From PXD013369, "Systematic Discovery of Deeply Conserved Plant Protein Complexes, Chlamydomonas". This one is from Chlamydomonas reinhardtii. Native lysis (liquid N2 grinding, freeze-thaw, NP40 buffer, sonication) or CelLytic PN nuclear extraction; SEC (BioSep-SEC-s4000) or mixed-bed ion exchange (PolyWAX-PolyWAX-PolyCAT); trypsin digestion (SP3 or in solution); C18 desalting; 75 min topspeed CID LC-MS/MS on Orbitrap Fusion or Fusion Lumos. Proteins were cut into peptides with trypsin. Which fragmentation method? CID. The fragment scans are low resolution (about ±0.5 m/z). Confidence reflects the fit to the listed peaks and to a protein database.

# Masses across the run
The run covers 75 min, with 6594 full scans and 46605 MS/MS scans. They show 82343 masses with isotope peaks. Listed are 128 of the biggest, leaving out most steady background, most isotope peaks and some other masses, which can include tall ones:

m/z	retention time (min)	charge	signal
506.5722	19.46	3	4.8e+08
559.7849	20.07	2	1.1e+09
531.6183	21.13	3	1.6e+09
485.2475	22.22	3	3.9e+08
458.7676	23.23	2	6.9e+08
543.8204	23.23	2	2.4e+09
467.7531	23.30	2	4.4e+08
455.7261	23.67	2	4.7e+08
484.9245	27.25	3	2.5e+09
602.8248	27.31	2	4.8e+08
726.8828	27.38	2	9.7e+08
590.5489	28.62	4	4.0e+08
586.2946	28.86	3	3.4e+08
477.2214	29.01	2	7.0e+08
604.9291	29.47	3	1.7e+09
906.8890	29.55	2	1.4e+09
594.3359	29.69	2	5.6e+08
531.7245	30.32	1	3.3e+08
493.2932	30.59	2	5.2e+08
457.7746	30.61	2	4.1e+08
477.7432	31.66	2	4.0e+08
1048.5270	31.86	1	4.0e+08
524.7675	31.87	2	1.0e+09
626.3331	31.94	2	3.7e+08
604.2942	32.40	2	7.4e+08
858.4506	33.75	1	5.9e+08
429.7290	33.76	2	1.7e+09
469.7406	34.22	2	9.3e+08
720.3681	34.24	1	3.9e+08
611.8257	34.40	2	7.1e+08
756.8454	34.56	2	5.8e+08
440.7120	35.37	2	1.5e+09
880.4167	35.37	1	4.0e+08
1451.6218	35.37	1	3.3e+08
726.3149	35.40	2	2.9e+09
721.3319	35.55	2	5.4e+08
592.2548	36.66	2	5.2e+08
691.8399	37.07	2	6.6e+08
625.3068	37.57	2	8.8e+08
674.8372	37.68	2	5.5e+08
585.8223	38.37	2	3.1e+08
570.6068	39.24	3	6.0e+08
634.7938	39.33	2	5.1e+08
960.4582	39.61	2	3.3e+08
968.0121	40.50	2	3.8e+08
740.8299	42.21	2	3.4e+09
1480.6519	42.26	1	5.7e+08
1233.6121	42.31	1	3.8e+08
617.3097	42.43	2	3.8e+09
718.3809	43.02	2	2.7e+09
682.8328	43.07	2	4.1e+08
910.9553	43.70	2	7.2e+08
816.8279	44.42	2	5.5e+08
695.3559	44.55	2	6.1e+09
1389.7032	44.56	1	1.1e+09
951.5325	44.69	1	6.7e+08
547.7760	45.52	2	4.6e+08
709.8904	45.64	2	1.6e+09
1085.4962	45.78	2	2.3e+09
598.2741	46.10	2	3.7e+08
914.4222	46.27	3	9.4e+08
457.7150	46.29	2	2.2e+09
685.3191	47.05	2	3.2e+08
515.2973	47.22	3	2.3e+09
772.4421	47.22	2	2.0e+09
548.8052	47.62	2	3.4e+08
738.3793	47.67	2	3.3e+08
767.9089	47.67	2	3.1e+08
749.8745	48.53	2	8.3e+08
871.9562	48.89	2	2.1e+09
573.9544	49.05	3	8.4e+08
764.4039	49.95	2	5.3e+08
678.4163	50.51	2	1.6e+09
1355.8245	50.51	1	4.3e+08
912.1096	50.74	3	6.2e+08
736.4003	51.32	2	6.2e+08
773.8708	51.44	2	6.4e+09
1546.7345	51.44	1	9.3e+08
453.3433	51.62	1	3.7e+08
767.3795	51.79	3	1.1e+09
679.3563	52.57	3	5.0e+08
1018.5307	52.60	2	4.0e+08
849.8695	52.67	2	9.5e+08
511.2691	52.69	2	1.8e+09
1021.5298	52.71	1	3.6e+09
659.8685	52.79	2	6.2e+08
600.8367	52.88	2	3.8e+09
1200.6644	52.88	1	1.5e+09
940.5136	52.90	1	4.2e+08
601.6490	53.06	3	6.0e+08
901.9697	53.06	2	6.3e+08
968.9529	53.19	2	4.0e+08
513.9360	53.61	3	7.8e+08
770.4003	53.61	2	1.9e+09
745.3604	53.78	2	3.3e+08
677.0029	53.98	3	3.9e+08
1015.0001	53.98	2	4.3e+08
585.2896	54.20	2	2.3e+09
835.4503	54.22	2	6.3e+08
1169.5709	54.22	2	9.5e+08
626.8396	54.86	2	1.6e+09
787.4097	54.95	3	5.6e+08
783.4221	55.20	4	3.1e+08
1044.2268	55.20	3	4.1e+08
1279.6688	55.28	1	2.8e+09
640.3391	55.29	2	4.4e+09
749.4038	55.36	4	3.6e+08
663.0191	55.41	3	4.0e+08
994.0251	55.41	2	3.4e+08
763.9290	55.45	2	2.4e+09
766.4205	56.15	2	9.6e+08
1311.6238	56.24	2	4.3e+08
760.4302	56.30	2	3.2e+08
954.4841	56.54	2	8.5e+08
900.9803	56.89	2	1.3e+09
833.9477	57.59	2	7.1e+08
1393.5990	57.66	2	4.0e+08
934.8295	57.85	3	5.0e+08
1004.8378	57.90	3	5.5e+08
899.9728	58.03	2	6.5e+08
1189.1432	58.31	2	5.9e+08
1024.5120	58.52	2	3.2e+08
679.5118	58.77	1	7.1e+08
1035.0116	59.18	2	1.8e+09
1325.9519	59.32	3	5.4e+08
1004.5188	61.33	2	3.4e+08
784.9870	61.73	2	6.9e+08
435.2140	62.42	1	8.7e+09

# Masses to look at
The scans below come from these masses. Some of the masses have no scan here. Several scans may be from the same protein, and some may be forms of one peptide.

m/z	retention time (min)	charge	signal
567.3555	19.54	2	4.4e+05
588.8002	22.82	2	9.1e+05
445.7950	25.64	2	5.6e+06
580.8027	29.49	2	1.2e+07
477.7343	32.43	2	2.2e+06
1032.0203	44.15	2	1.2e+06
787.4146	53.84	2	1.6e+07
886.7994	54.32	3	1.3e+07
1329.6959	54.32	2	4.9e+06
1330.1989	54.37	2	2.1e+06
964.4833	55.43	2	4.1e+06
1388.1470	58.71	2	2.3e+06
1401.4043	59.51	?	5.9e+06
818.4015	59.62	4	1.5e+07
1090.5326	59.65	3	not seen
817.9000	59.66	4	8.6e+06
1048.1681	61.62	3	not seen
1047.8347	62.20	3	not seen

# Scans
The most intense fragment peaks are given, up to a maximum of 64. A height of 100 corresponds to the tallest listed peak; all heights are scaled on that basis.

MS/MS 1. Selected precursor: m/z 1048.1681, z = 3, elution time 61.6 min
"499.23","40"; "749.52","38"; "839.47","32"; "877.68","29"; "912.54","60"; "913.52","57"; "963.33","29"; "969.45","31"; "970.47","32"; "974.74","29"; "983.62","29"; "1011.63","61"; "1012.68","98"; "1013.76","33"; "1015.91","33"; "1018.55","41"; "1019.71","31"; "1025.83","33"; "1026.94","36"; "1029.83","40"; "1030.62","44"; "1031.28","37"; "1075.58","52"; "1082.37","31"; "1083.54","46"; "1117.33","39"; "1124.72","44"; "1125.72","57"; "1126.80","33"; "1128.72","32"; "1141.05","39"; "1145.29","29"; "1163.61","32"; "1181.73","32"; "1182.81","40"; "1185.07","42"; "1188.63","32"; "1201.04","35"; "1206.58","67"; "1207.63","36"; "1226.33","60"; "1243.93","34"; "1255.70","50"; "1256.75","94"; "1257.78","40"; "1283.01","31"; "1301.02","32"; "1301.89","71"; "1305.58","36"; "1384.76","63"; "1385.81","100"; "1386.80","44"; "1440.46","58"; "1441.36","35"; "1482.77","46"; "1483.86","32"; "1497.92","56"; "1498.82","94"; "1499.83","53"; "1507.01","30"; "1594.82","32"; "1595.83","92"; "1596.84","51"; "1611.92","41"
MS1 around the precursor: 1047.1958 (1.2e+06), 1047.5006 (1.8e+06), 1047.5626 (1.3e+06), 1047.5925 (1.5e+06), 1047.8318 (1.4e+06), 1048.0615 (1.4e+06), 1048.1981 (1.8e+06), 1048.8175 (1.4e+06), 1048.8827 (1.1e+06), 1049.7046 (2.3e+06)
Peptide call: KGYEVIYFTDVLDEYVMGHLLDYDDK selected as M+2 - secure
Ions assigned: y10 1206.58, y20++ 1226.33, b24++ 1440.46, b25++ 1497.92, y9 1075.58, y8 1018.55, y10 13C 1207.63, y11 1305.58, b21++ 1243.93, b22++ 1301.02, y21++ 1283.01, y8 13C 1019.71, y25++ 1507.01, y16++ 963.33, b8-NH3 983.62

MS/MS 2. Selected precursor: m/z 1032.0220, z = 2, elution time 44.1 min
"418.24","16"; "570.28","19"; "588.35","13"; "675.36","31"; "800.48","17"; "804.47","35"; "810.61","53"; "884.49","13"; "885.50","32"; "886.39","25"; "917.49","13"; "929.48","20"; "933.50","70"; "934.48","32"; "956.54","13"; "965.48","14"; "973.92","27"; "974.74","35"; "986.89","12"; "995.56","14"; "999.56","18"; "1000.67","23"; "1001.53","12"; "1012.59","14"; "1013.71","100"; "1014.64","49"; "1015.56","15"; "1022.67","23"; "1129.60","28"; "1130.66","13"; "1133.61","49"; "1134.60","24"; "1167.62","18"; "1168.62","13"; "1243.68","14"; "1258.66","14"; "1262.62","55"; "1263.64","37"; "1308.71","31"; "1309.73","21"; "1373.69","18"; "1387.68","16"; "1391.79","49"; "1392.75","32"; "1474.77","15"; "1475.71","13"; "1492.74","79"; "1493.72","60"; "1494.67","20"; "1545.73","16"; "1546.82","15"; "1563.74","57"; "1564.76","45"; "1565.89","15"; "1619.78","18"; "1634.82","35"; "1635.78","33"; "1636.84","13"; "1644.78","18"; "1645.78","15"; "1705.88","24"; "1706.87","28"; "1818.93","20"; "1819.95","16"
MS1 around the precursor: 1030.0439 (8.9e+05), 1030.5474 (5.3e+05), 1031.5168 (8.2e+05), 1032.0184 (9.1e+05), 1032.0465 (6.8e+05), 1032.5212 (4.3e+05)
Peptide call: DKLAAATEETVEESAVATAR selected as M+1 - secure
Ions assigned: y14 1492.74, y9 933.50, y14 13C 1493.72, y15 1563.74, y12 1262.62, y13 1391.79, y11 1133.61, y15 13C 1564.76, y12 13C 1263.64, y16 1634.82, y8 804.47, y16 13C 1635.78, y13 13C 1392.75, y9 13C 934.48, y7 675.36, b11 1129.60, y17 13C 1706.87, y11 13C 1134.60, y17 1705.88, parent-H2O++ 1022.67, b9 929.48, y18 1818.93, b6 570.28, b16 1644.78, y13-H2O 1373.69, b8 800.48, b13 1387.68, y4 418.24, b15 1545.73, y18 13C 1819.95, b15 13C 1546.82, b14 1474.77, b16 13C 1645.78, b12 1258.66, b10-H2O 1012.59, y6 588.35, b11 13C 1130.66

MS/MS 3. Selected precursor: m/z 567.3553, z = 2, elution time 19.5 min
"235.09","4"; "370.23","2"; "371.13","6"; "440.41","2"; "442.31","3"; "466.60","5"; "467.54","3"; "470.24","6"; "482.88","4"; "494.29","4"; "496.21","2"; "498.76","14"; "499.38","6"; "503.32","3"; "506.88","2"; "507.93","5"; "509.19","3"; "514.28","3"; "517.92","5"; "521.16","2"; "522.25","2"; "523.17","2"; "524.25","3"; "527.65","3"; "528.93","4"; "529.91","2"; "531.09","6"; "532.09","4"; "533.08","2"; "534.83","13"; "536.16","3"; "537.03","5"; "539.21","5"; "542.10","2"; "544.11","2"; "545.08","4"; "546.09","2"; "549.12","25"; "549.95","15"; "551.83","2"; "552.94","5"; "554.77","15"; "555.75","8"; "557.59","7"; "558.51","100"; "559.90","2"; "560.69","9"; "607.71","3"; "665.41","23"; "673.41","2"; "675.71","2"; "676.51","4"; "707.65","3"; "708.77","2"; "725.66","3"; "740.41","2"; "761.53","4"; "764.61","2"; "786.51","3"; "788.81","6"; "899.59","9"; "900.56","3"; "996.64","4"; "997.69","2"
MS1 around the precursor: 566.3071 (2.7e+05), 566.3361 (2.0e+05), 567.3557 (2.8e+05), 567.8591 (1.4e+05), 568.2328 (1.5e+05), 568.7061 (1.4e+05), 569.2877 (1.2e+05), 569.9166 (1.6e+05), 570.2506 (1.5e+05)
Peptide call: HPLIVALKDK - secure
Ions assigned: parent-H2O++ 558.51, y9++ 498.76, y8 899.59, y9 996.64, b2 235.09, y8 13C 900.56, y4 503.32, y7 786.51, y6 673.41, y9 13C 997.69

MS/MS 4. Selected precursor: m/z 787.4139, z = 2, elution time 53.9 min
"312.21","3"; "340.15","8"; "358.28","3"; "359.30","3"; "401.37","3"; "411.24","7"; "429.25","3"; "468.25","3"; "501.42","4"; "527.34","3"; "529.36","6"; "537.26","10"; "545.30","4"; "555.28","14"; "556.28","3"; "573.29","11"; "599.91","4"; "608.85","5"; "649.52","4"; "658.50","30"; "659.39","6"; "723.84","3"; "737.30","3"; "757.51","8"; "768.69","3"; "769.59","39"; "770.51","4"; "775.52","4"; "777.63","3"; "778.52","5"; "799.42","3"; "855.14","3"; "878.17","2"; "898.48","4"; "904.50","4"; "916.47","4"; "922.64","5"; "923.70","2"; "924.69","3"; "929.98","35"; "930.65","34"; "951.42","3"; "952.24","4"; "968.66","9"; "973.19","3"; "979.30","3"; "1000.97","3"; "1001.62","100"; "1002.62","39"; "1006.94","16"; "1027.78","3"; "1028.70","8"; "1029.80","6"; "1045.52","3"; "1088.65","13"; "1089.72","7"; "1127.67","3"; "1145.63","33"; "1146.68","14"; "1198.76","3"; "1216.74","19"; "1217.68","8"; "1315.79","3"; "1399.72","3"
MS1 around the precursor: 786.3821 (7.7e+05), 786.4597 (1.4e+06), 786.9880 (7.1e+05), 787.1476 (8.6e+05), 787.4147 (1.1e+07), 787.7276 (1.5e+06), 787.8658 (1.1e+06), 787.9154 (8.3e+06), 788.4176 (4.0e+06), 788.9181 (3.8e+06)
Peptide call: EEVAGSPFVEQLLR - secure
Ions assigned: y8 1001.62, y8 13C 1002.62, y10 1145.63, y5 658.50, y11 1216.74, b6-H2O 555.28, y10 13C 1146.68, y9 1088.65, b6 573.29, y11 13C 1217.68, y6 757.51, b3-H2O 340.15, b4-H2O 411.24, y9 13C 1089.72, y4 529.36, y5 13C 659.39, parent-H2O++ 778.52, y11++ 608.85, y7 904.50, b9-H2O 898.48, a6 545.30, y8++ 501.42, b9 916.47, b3 358.28, y12 1315.79, b5-H2O 468.25, b4 429.25, y10-H2O 1127.67, y11-H2O 1198.76, b13 1399.72, y3 401.37, b8-H2O 799.42, b10 1045.52

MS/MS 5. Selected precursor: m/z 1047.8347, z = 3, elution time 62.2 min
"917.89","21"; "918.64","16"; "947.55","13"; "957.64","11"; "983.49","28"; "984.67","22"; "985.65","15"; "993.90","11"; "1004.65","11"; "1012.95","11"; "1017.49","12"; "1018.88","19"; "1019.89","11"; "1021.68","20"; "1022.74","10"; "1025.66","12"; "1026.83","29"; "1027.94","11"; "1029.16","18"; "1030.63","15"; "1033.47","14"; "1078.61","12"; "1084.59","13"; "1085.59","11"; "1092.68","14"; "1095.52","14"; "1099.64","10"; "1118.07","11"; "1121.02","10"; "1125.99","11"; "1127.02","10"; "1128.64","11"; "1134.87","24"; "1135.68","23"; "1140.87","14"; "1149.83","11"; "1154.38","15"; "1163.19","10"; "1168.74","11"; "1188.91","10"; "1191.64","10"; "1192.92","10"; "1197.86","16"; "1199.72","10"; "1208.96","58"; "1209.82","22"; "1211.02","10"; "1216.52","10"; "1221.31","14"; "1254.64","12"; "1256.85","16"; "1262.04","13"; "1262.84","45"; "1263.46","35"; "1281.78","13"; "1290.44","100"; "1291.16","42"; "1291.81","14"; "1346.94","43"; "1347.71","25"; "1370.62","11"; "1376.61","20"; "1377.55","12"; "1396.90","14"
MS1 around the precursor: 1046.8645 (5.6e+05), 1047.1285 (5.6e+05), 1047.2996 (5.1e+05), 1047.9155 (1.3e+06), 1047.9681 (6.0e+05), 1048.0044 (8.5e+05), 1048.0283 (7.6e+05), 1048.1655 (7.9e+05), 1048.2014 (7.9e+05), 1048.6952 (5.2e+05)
Peptide call: GYEVIYFTDVLDEYVMGHLLDYDDKK selected as M+1 - uncertain
Ions assigned: y21++ 1290.44, y20++ 1208.96, y22++ 1346.94, y18++ 1084.59

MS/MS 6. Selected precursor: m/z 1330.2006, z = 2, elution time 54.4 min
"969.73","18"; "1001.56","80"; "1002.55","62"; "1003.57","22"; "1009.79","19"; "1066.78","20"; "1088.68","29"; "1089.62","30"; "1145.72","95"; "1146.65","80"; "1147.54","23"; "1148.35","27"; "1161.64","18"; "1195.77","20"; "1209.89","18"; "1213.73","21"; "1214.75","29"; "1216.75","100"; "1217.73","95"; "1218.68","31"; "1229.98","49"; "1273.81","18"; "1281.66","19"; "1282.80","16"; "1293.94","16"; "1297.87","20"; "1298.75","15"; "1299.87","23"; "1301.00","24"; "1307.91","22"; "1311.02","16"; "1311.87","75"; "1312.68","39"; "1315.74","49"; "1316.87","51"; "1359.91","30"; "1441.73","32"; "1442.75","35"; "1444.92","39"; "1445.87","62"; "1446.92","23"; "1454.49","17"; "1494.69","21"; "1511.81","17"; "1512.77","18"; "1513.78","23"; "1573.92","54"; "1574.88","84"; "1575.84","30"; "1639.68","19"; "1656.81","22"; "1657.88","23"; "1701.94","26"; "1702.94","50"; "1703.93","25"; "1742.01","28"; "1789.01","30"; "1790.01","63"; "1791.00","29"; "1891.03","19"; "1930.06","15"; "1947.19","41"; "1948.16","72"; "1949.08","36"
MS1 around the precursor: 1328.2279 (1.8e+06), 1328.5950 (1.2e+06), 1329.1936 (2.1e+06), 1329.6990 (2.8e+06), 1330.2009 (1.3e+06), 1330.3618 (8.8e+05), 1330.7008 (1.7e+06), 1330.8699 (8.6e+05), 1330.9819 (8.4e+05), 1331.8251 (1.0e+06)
Peptide call: SIYYLAGTSKEEVAGSPFVEQLLR selected as M+2 - secure
Ions assigned: y11 1216.75, y11 13C 1217.73, y10 1145.72, y10 13C 1146.65, y8 1001.56, y8 13C 1002.55, y14 1573.92, y12 13C 1316.87, y12 1315.74, y18 1947.19, y13 1444.92, b13 13C 1442.75, b13 1441.73, y16 1789.01, y9 1088.68, y15 1701.94, b16 13C 1657.88, b16 1656.81, b14-H2O 1494.69, b11 1213.73, y12-H2O 1297.87, b11-H2O 1195.77, y19++ 1009.79, b14 1512.77, y12-H2O 13C 1298.75, y18-NH3 1930.06

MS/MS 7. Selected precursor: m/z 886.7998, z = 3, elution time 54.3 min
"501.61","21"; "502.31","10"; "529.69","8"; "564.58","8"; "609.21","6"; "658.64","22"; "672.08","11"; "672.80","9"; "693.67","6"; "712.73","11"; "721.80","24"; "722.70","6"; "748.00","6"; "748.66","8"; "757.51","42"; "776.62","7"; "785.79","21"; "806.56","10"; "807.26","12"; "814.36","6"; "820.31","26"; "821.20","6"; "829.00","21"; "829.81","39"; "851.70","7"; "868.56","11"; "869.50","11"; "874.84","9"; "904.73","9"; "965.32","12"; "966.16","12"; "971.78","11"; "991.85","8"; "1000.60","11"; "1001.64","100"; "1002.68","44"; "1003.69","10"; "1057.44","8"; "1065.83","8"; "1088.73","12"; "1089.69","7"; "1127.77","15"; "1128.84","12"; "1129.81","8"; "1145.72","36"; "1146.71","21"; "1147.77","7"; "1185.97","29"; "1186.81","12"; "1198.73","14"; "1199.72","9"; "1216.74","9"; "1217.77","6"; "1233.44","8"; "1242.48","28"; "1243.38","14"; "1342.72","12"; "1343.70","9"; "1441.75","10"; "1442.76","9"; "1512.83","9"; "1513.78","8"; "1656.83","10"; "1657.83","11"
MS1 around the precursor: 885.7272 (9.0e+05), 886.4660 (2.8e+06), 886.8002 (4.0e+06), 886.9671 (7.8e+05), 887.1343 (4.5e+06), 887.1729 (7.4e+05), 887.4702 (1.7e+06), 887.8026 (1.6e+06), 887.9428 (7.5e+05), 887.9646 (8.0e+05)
Peptide call: SIYYLAGTSKEEVAGSPFVEQLLR selected as M+1 - secure
Ions assigned: y8 1001.64, y8 13C 1002.68, y6 757.51, y10 1145.72, b22++ 1185.97, b23++ 1242.48, b13++ 721.80, y12++ 658.64, b16++ 829.00, y10 13C 1146.71, y8++ 501.61, b15++ 785.79, y10-H2O 1127.77, y11-H2O 1198.73, b12 1342.72, y9 1088.73, y10-H2O 13C 1128.84, b12++ 672.08, b17-H2O++ 868.56, b19++ or y19-H2O++ 1000.60, b16 13C 1657.83, b13 1441.75, b16 1656.83, y7 904.73, y11 1216.74, b12 13C 1343.70, b14 1512.83, b13 13C 1442.76, b23-H2O++ 1233.44, b14 13C 1513.78, b15-H2O++ 776.62, y9 13C 1089.69, y11 13C 1217.77, b14-H2O++ 748.00, y11++ 609.21

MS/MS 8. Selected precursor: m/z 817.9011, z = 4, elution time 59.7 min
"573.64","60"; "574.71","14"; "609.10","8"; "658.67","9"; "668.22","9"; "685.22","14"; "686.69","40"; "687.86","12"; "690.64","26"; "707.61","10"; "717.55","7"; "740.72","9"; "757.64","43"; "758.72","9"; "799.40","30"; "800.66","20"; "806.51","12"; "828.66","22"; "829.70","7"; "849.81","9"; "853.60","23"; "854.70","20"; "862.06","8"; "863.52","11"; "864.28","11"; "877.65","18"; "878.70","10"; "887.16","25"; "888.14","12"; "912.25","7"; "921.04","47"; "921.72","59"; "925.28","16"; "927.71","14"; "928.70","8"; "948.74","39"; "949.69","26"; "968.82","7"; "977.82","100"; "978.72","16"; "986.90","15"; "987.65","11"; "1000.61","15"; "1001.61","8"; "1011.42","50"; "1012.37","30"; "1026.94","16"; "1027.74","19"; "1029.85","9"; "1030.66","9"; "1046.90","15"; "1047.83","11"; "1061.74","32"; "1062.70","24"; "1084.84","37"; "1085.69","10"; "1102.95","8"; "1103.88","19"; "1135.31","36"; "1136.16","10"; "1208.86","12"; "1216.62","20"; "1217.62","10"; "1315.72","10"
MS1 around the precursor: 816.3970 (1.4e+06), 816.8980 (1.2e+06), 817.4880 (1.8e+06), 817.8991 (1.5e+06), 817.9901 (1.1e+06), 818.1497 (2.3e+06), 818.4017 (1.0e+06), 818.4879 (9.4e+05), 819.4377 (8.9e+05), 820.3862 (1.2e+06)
Peptide call: KGYEVIYFTDVLDEYVMGHLLDYDDKK - secure
Ions assigned: y16++ 977.82, y15++ 921.04, y18++ 1084.84, y19++ 1135.31, b6 690.64, b7 853.60, b10 1216.62, b8 1000.61, y20++ 1208.86, y14++ 863.52, b10 13C 1217.62, b11 1315.72, b11++ 658.67, y11++ or y5 668.22, b10++ 609.10, b8 13C 1001.61, y15-H2O++ 912.25

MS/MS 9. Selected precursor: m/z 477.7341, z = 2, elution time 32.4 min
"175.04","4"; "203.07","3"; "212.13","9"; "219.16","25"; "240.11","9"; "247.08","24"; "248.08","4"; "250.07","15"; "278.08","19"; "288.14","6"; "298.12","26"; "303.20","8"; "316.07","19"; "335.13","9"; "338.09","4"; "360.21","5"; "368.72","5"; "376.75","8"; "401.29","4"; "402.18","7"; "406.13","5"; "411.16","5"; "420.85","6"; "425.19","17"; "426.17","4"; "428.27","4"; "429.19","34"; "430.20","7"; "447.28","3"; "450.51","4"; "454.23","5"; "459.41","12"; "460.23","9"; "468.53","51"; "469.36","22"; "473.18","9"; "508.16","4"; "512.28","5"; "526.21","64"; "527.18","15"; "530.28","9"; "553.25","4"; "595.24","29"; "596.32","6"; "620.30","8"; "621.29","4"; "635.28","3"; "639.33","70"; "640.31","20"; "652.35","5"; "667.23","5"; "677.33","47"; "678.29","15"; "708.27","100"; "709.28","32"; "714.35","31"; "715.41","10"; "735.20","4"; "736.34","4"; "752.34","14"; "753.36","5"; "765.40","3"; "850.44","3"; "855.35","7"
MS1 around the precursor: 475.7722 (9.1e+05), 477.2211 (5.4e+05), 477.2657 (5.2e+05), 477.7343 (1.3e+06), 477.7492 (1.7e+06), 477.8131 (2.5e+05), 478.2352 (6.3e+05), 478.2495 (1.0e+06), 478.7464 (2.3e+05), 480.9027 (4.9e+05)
Peptide call: VFISDDMK - secure
Ions assigned: y6 708.27, parent-H2O++ 468.53, b6 677.33, b4-H2O 429.19, y6 13C 709.28, y5 595.24, y5++ 298.12, a2 219.16, b2 247.08, y2 278.08, b6 13C 678.29, y7 855.35, b4-H2O 13C 430.20, y5 13C 596.32, b3 360.21, y4 508.16, y7++ 428.27, b4 447.28

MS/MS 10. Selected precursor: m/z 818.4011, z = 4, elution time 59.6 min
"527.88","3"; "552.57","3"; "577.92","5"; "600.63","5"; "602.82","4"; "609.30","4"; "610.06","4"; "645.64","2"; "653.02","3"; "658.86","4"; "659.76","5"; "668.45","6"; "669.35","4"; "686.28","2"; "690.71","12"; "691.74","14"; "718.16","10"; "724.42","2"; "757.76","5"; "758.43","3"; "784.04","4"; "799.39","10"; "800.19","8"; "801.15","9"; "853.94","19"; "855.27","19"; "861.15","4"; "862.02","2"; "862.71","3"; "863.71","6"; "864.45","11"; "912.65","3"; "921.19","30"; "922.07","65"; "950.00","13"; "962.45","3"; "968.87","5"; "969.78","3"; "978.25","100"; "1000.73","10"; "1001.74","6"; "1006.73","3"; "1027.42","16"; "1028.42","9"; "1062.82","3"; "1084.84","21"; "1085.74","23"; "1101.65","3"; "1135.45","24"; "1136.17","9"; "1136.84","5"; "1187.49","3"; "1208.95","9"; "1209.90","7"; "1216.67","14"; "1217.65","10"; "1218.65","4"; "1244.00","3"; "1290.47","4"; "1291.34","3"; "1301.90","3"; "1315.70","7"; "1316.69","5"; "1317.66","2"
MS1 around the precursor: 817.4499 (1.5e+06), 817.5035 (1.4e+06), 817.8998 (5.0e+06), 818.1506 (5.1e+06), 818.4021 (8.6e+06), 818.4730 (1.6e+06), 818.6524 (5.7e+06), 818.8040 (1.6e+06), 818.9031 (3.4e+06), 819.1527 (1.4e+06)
Peptide call: KGYEVIYFTDVLDEYVMGHLLDYDDKK selected as M+2 - secure
Ions assigned: y15++ 921.19, y19++ 1135.45, y18++ 1084.84, y17++ 1027.42, b10 1216.67, b6 690.71, b10 13C 1217.65, b8 1000.73, y13++ 799.39, y20++ 1208.95, b11 1315.70, b8 13C 1001.74, y14++ 863.71, y5 668.45, b11 13C 1316.69, y21++ 1290.47, b9 1101.65, b20++ 1187.49, b21++ 1244.00

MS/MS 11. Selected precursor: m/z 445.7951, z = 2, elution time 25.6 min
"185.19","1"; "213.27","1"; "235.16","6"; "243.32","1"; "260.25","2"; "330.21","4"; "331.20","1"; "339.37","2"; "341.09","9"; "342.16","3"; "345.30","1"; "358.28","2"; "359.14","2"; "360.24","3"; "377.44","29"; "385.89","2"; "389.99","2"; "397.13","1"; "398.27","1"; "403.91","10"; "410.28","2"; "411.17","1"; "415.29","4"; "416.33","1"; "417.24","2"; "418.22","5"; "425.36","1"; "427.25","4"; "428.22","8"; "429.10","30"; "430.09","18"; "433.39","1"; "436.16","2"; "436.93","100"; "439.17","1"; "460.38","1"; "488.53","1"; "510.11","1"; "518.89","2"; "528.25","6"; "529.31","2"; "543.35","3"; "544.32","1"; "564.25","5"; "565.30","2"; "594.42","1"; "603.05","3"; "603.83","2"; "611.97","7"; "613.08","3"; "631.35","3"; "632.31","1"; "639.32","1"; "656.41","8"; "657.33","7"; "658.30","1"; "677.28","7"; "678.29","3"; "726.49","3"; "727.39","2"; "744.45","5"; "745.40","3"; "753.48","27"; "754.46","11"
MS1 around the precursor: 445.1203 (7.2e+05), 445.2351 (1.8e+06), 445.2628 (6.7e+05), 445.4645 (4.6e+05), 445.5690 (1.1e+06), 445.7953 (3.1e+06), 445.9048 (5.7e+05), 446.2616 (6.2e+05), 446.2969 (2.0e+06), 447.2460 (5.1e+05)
Against scan 3, the neutral mass is about 243.12 Da lighter. The peaks in common include scan 3's b2. Moved by the same mass, divided by the ion's charge: that scan's y7 to 543.35 (y5 here), y8 to 656.41 (y6 here), y9 to 753.48 (y7 here), y9++ to 377.44 (y7++ here).
Peptide call: HPLIVALK - secure
Ions assigned: parent-H2O++ 436.93, y7++ 377.44, y7 753.48, y7 13C 754.46, y6 656.41, b2 235.16, b7 744.45, b3-H2O 330.21, y5 543.35, b6 631.35, b7-H2O 726.49, b7 13C 745.40, b7-H2O 13C 727.39, y5 13C 544.32, b6 13C 632.31

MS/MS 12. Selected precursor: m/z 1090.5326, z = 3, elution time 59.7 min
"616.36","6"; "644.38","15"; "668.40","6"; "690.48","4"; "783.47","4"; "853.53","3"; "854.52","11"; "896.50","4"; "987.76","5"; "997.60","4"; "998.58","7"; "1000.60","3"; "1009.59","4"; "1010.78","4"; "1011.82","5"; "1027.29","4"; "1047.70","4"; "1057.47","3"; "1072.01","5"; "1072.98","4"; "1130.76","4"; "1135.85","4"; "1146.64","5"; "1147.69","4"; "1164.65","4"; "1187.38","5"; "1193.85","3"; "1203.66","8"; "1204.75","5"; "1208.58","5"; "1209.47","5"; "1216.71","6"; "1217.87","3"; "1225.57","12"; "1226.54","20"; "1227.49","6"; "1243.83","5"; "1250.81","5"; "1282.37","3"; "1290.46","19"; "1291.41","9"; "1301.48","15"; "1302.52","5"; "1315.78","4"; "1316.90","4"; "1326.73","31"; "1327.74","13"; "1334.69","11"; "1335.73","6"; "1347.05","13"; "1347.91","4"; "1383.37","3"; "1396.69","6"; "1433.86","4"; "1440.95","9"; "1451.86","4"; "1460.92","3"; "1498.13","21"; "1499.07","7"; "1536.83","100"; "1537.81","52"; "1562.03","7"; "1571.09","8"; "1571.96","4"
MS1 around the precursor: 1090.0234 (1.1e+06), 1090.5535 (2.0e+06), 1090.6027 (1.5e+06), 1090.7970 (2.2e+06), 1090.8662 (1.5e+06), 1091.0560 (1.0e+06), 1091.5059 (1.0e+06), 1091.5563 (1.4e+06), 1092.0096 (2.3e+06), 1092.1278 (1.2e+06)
Peptide call: KGYEVIYFTDVLDEYVMGHLLDYDDKK selected as M+1 - secure
Ions assigned: b25++ 1498.13, y21++ 1290.46, b22++ 1301.48, y22++ 1347.05, y11 1334.69, y14-H2O++ or y21-H2O+++ 854.52, y26++ 1571.09, y10 1203.66, y5 668.40, b10 1216.71, y11 13C 1335.73, b21++ 1243.83, y9 1146.64, y10 13C 1204.75, y20++ 1208.58, b20++ 1187.38, y12 1433.86, b6 690.48, y9 13C 1147.69, y7 896.50, b19++ 1130.76, y17++ 1027.29, y8 1009.59, b11 1315.78, y6 783.47, b10 13C 1217.87, b8 1000.60, y24++ 1460.92, b7 853.53

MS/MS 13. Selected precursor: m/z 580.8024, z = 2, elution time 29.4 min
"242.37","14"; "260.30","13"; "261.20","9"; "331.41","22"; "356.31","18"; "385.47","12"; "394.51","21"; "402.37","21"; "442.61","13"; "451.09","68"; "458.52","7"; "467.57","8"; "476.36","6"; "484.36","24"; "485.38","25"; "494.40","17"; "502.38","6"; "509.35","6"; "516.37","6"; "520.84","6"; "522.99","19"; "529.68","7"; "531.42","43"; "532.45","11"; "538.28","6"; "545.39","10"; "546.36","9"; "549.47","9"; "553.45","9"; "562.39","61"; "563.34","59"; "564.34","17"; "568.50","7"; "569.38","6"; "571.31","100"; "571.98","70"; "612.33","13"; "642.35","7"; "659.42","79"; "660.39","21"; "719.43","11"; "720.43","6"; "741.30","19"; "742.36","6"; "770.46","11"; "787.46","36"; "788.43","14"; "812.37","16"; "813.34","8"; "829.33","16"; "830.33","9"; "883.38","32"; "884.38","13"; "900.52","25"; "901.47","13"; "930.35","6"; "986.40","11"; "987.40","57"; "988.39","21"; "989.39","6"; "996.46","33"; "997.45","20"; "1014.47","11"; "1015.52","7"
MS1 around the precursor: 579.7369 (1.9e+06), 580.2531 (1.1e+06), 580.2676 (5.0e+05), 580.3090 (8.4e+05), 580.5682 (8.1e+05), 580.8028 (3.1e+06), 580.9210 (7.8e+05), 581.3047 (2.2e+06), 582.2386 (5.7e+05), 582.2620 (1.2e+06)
Peptide call: EMLQQEAALK - secure
Ions assigned: parent-H2O++ 571.31, y6 659.42, y8++ 451.09, y5 531.42, y7 787.46, b9-H2O 996.46, b8-H2O 883.38, y8 900.52, b4-H2O 484.36, y3 331.41, y7++ 394.51, y6 13C 660.39, y4 402.37, b9-H2O 13C 997.45, b6-H2O 741.30, b3-H2O 356.31, b7-H2O 812.37, y7 13C 788.43, b5-H2O 612.33, b8-H2O 13C 884.38, y2 260.30, b9 1014.47, y5 13C 532.45, y7-NH3 770.46, b2 261.20, b9 13C 1015.52, y6-NH3 642.35, b4 502.38, y9++ 516.37

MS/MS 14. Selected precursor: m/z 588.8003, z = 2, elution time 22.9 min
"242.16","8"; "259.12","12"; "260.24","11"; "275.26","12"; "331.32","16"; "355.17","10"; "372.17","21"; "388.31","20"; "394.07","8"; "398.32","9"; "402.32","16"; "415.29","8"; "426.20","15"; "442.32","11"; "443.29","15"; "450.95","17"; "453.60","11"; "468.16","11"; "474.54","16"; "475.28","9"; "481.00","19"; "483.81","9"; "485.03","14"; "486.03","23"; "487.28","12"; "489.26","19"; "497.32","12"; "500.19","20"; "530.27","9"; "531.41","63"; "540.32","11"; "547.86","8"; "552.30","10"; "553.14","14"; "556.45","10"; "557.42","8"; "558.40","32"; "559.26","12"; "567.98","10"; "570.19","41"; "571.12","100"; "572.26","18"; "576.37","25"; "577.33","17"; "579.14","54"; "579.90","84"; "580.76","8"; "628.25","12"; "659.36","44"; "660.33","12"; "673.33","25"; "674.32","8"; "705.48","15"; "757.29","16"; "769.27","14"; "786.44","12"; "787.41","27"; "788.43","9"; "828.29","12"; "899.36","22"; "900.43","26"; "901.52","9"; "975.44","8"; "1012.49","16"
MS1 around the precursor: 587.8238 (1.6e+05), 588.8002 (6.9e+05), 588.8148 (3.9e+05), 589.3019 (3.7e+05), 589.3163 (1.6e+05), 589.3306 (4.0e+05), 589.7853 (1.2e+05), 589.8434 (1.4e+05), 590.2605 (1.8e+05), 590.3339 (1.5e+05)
Compared with scan 13, this peptide measures about 16.00 Da heavier. The peaks in common include scan 13's y3, y4, y5, y6, y7, y7++ and y8++.
Peptide call: EM[Oxidation]LQQEAALK - secure
Ions assigned: parent-H2O++ 579.90, y5 531.41, y6 659.36, y7 787.41, y8 or b8-NH3 900.43, b8-H2O 899.36, b3-H2O 372.17, b4-H2O 500.19, y8++ 450.95, b9-H2O 1012.49, y4 402.32, y3 331.32, b6-H2O 757.29, b5-H2O 628.25, b7-H2O 828.29, b2-H2O 259.12, y6 13C 660.33, y7 13C 788.43, y7++ 394.07, y2-H2O 242.16

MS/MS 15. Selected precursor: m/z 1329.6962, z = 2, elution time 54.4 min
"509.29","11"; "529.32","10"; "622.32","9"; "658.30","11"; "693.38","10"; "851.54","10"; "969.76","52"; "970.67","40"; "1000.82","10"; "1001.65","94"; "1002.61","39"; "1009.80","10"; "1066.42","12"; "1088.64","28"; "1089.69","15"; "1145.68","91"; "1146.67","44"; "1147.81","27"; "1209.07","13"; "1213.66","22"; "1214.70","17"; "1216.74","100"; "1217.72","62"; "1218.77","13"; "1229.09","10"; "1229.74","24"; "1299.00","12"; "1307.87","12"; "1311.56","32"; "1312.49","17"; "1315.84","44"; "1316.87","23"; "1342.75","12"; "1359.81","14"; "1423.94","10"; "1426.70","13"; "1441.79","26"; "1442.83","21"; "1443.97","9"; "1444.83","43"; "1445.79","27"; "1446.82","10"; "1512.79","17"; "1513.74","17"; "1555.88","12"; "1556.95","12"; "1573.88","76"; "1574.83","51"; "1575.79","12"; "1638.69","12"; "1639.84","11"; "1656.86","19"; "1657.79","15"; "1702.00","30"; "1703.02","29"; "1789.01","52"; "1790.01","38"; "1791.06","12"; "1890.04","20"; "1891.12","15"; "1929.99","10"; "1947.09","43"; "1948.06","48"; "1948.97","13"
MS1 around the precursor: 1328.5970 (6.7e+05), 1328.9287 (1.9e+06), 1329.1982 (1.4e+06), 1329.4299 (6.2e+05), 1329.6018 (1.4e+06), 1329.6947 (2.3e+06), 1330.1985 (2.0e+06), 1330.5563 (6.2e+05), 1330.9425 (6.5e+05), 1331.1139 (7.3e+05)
Peptide call: SIYYLAGTSKEEVAGSPFVEQLLR selected as M+1 - secure
Ions assigned: y11 1216.74, y8 1001.65, y10 1145.68, y14 1573.88, y11 13C 1217.72, y16 1789.01, y14 13C 1574.83, y18 13C 1948.06, y10 13C 1146.67, y12 1315.84, y18 1947.09, y13 1444.83, y8 13C 1002.61, y16 13C 1790.01, y15 1702.00, y15 13C 1703.02, y9 1088.64, y13 13C 1445.79, b13 1441.79, y12 13C 1316.87, b11 1213.66, b13 13C 1442.83, y17 1890.04, b16 1656.86, b11 13C 1214.70, b14 1512.79, b14 13C 1513.74, y9 13C 1089.69, b16 13C 1657.79, y17 13C 1891.12, y14-H2O 13C 1556.95, y14-H2O 1555.88, b12 1342.75, b4-H2O 509.29, y5 or y12++ 658.30, y4 529.32, y19++ 1009.80, y19-H2O++ or b19++ 1000.82, y18-NH3 1929.99, b8-H2O or y15++ 851.54, b6-H2O 693.38, b5-H2O 622.32

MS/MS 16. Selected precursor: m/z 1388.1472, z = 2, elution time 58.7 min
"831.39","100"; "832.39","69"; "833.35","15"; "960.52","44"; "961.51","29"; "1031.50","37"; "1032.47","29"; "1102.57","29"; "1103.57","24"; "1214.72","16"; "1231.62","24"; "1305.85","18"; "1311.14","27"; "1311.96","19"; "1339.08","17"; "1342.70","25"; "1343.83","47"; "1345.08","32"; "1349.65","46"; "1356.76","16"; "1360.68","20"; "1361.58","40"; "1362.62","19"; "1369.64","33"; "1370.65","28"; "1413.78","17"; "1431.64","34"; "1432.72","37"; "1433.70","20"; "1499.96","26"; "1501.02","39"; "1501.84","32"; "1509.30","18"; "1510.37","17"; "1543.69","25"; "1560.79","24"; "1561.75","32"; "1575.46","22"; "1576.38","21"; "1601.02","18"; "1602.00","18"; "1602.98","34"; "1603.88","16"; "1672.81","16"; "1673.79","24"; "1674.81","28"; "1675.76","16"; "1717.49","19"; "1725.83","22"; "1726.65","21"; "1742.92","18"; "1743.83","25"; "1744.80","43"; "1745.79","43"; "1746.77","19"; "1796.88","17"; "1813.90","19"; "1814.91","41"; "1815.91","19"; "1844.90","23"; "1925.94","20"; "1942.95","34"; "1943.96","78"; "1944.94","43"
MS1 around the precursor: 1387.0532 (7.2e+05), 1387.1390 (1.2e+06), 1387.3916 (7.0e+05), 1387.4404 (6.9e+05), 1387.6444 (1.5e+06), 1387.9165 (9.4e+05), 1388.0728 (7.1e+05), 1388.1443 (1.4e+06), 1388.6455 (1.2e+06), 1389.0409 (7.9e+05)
Peptide call: DTLGVDSLEVALEAEEAAEPEEAEEK selected as M+2 - probable
Ions assigned: y7 831.39, y7 13C 832.39, y8 960.52, y16 1744.80, y16 13C 1745.79, y9 1031.50, y13 13C 1432.72, b19 1942.95, y13 1431.64, y10 1102.57, y8 13C 961.51, y9 13C 1032.47, y15 13C 1674.81, y14-NH3 1543.69, b13 1342.70, y14 1560.79, y11 1231.62, y15 1673.79, y10 13C 1103.57, y12 1360.68, b18 1813.90, b17 1742.92, b14 1413.78

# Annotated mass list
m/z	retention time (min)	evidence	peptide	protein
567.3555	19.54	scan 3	HPLIVALKDK	HSP90B
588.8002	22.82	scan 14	EM[Oxidation]LQQEAALK	HSP90B
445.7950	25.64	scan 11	HPLIVALK	HSP90B
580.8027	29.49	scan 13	EMLQQEAALK	HSP90B
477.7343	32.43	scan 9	VFISDDMK	HSP90B
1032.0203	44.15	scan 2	DKLAAATEETVEESAVATAR selected as M+1	HSP90B
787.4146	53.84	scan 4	EEVAGSPFVEQLLR	HSP90B
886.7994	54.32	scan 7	SIYYLAGTSKEEVAGSPFVEQLLR selected as M+1	HSP90B
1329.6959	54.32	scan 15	SIYYLAGTSKEEVAGSPFVEQLLR selected as M+1	HSP90B
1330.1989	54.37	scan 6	SIYYLAGTSKEEVAGSPFVEQLLR selected as M+2	HSP90B
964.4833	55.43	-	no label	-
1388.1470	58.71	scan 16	DTLGVDSLEVALEAEEAAEPEEAEEK selected as M+2	HSP90B
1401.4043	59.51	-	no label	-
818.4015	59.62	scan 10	KGYEVIYFTDVLDEYVMGHLLDYDDKK selected as M+2	HSP90B
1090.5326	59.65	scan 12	KGYEVIYFTDVLDEYVMGHLLDYDDKK selected as M+1	HSP90B
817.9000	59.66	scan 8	KGYEVIYFTDVLDEYVMGHLLDYDDKK	HSP90B
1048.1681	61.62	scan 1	KGYEVIYFTDVLDEYVMGHLLDYDDK selected as M+2	HSP90B
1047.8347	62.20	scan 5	GYEVIYFTDVLDEYVMGHLLDYDDKK selected as M+1 (uncertain)	HSP90B, if the peptide is right

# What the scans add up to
- Scans 1, 2, 3, 4, 6, 7, 8, 9, 10, 11, 12, 13, 14, 15 and 16: 10 peptides of Heat shock protein 90B (HSP90B, A0A220IUF1). These scans cover residues 419-426, 452-461, 562-612, 713-740 and 770-795 of its 819 residues. Scan 5 may belong here too.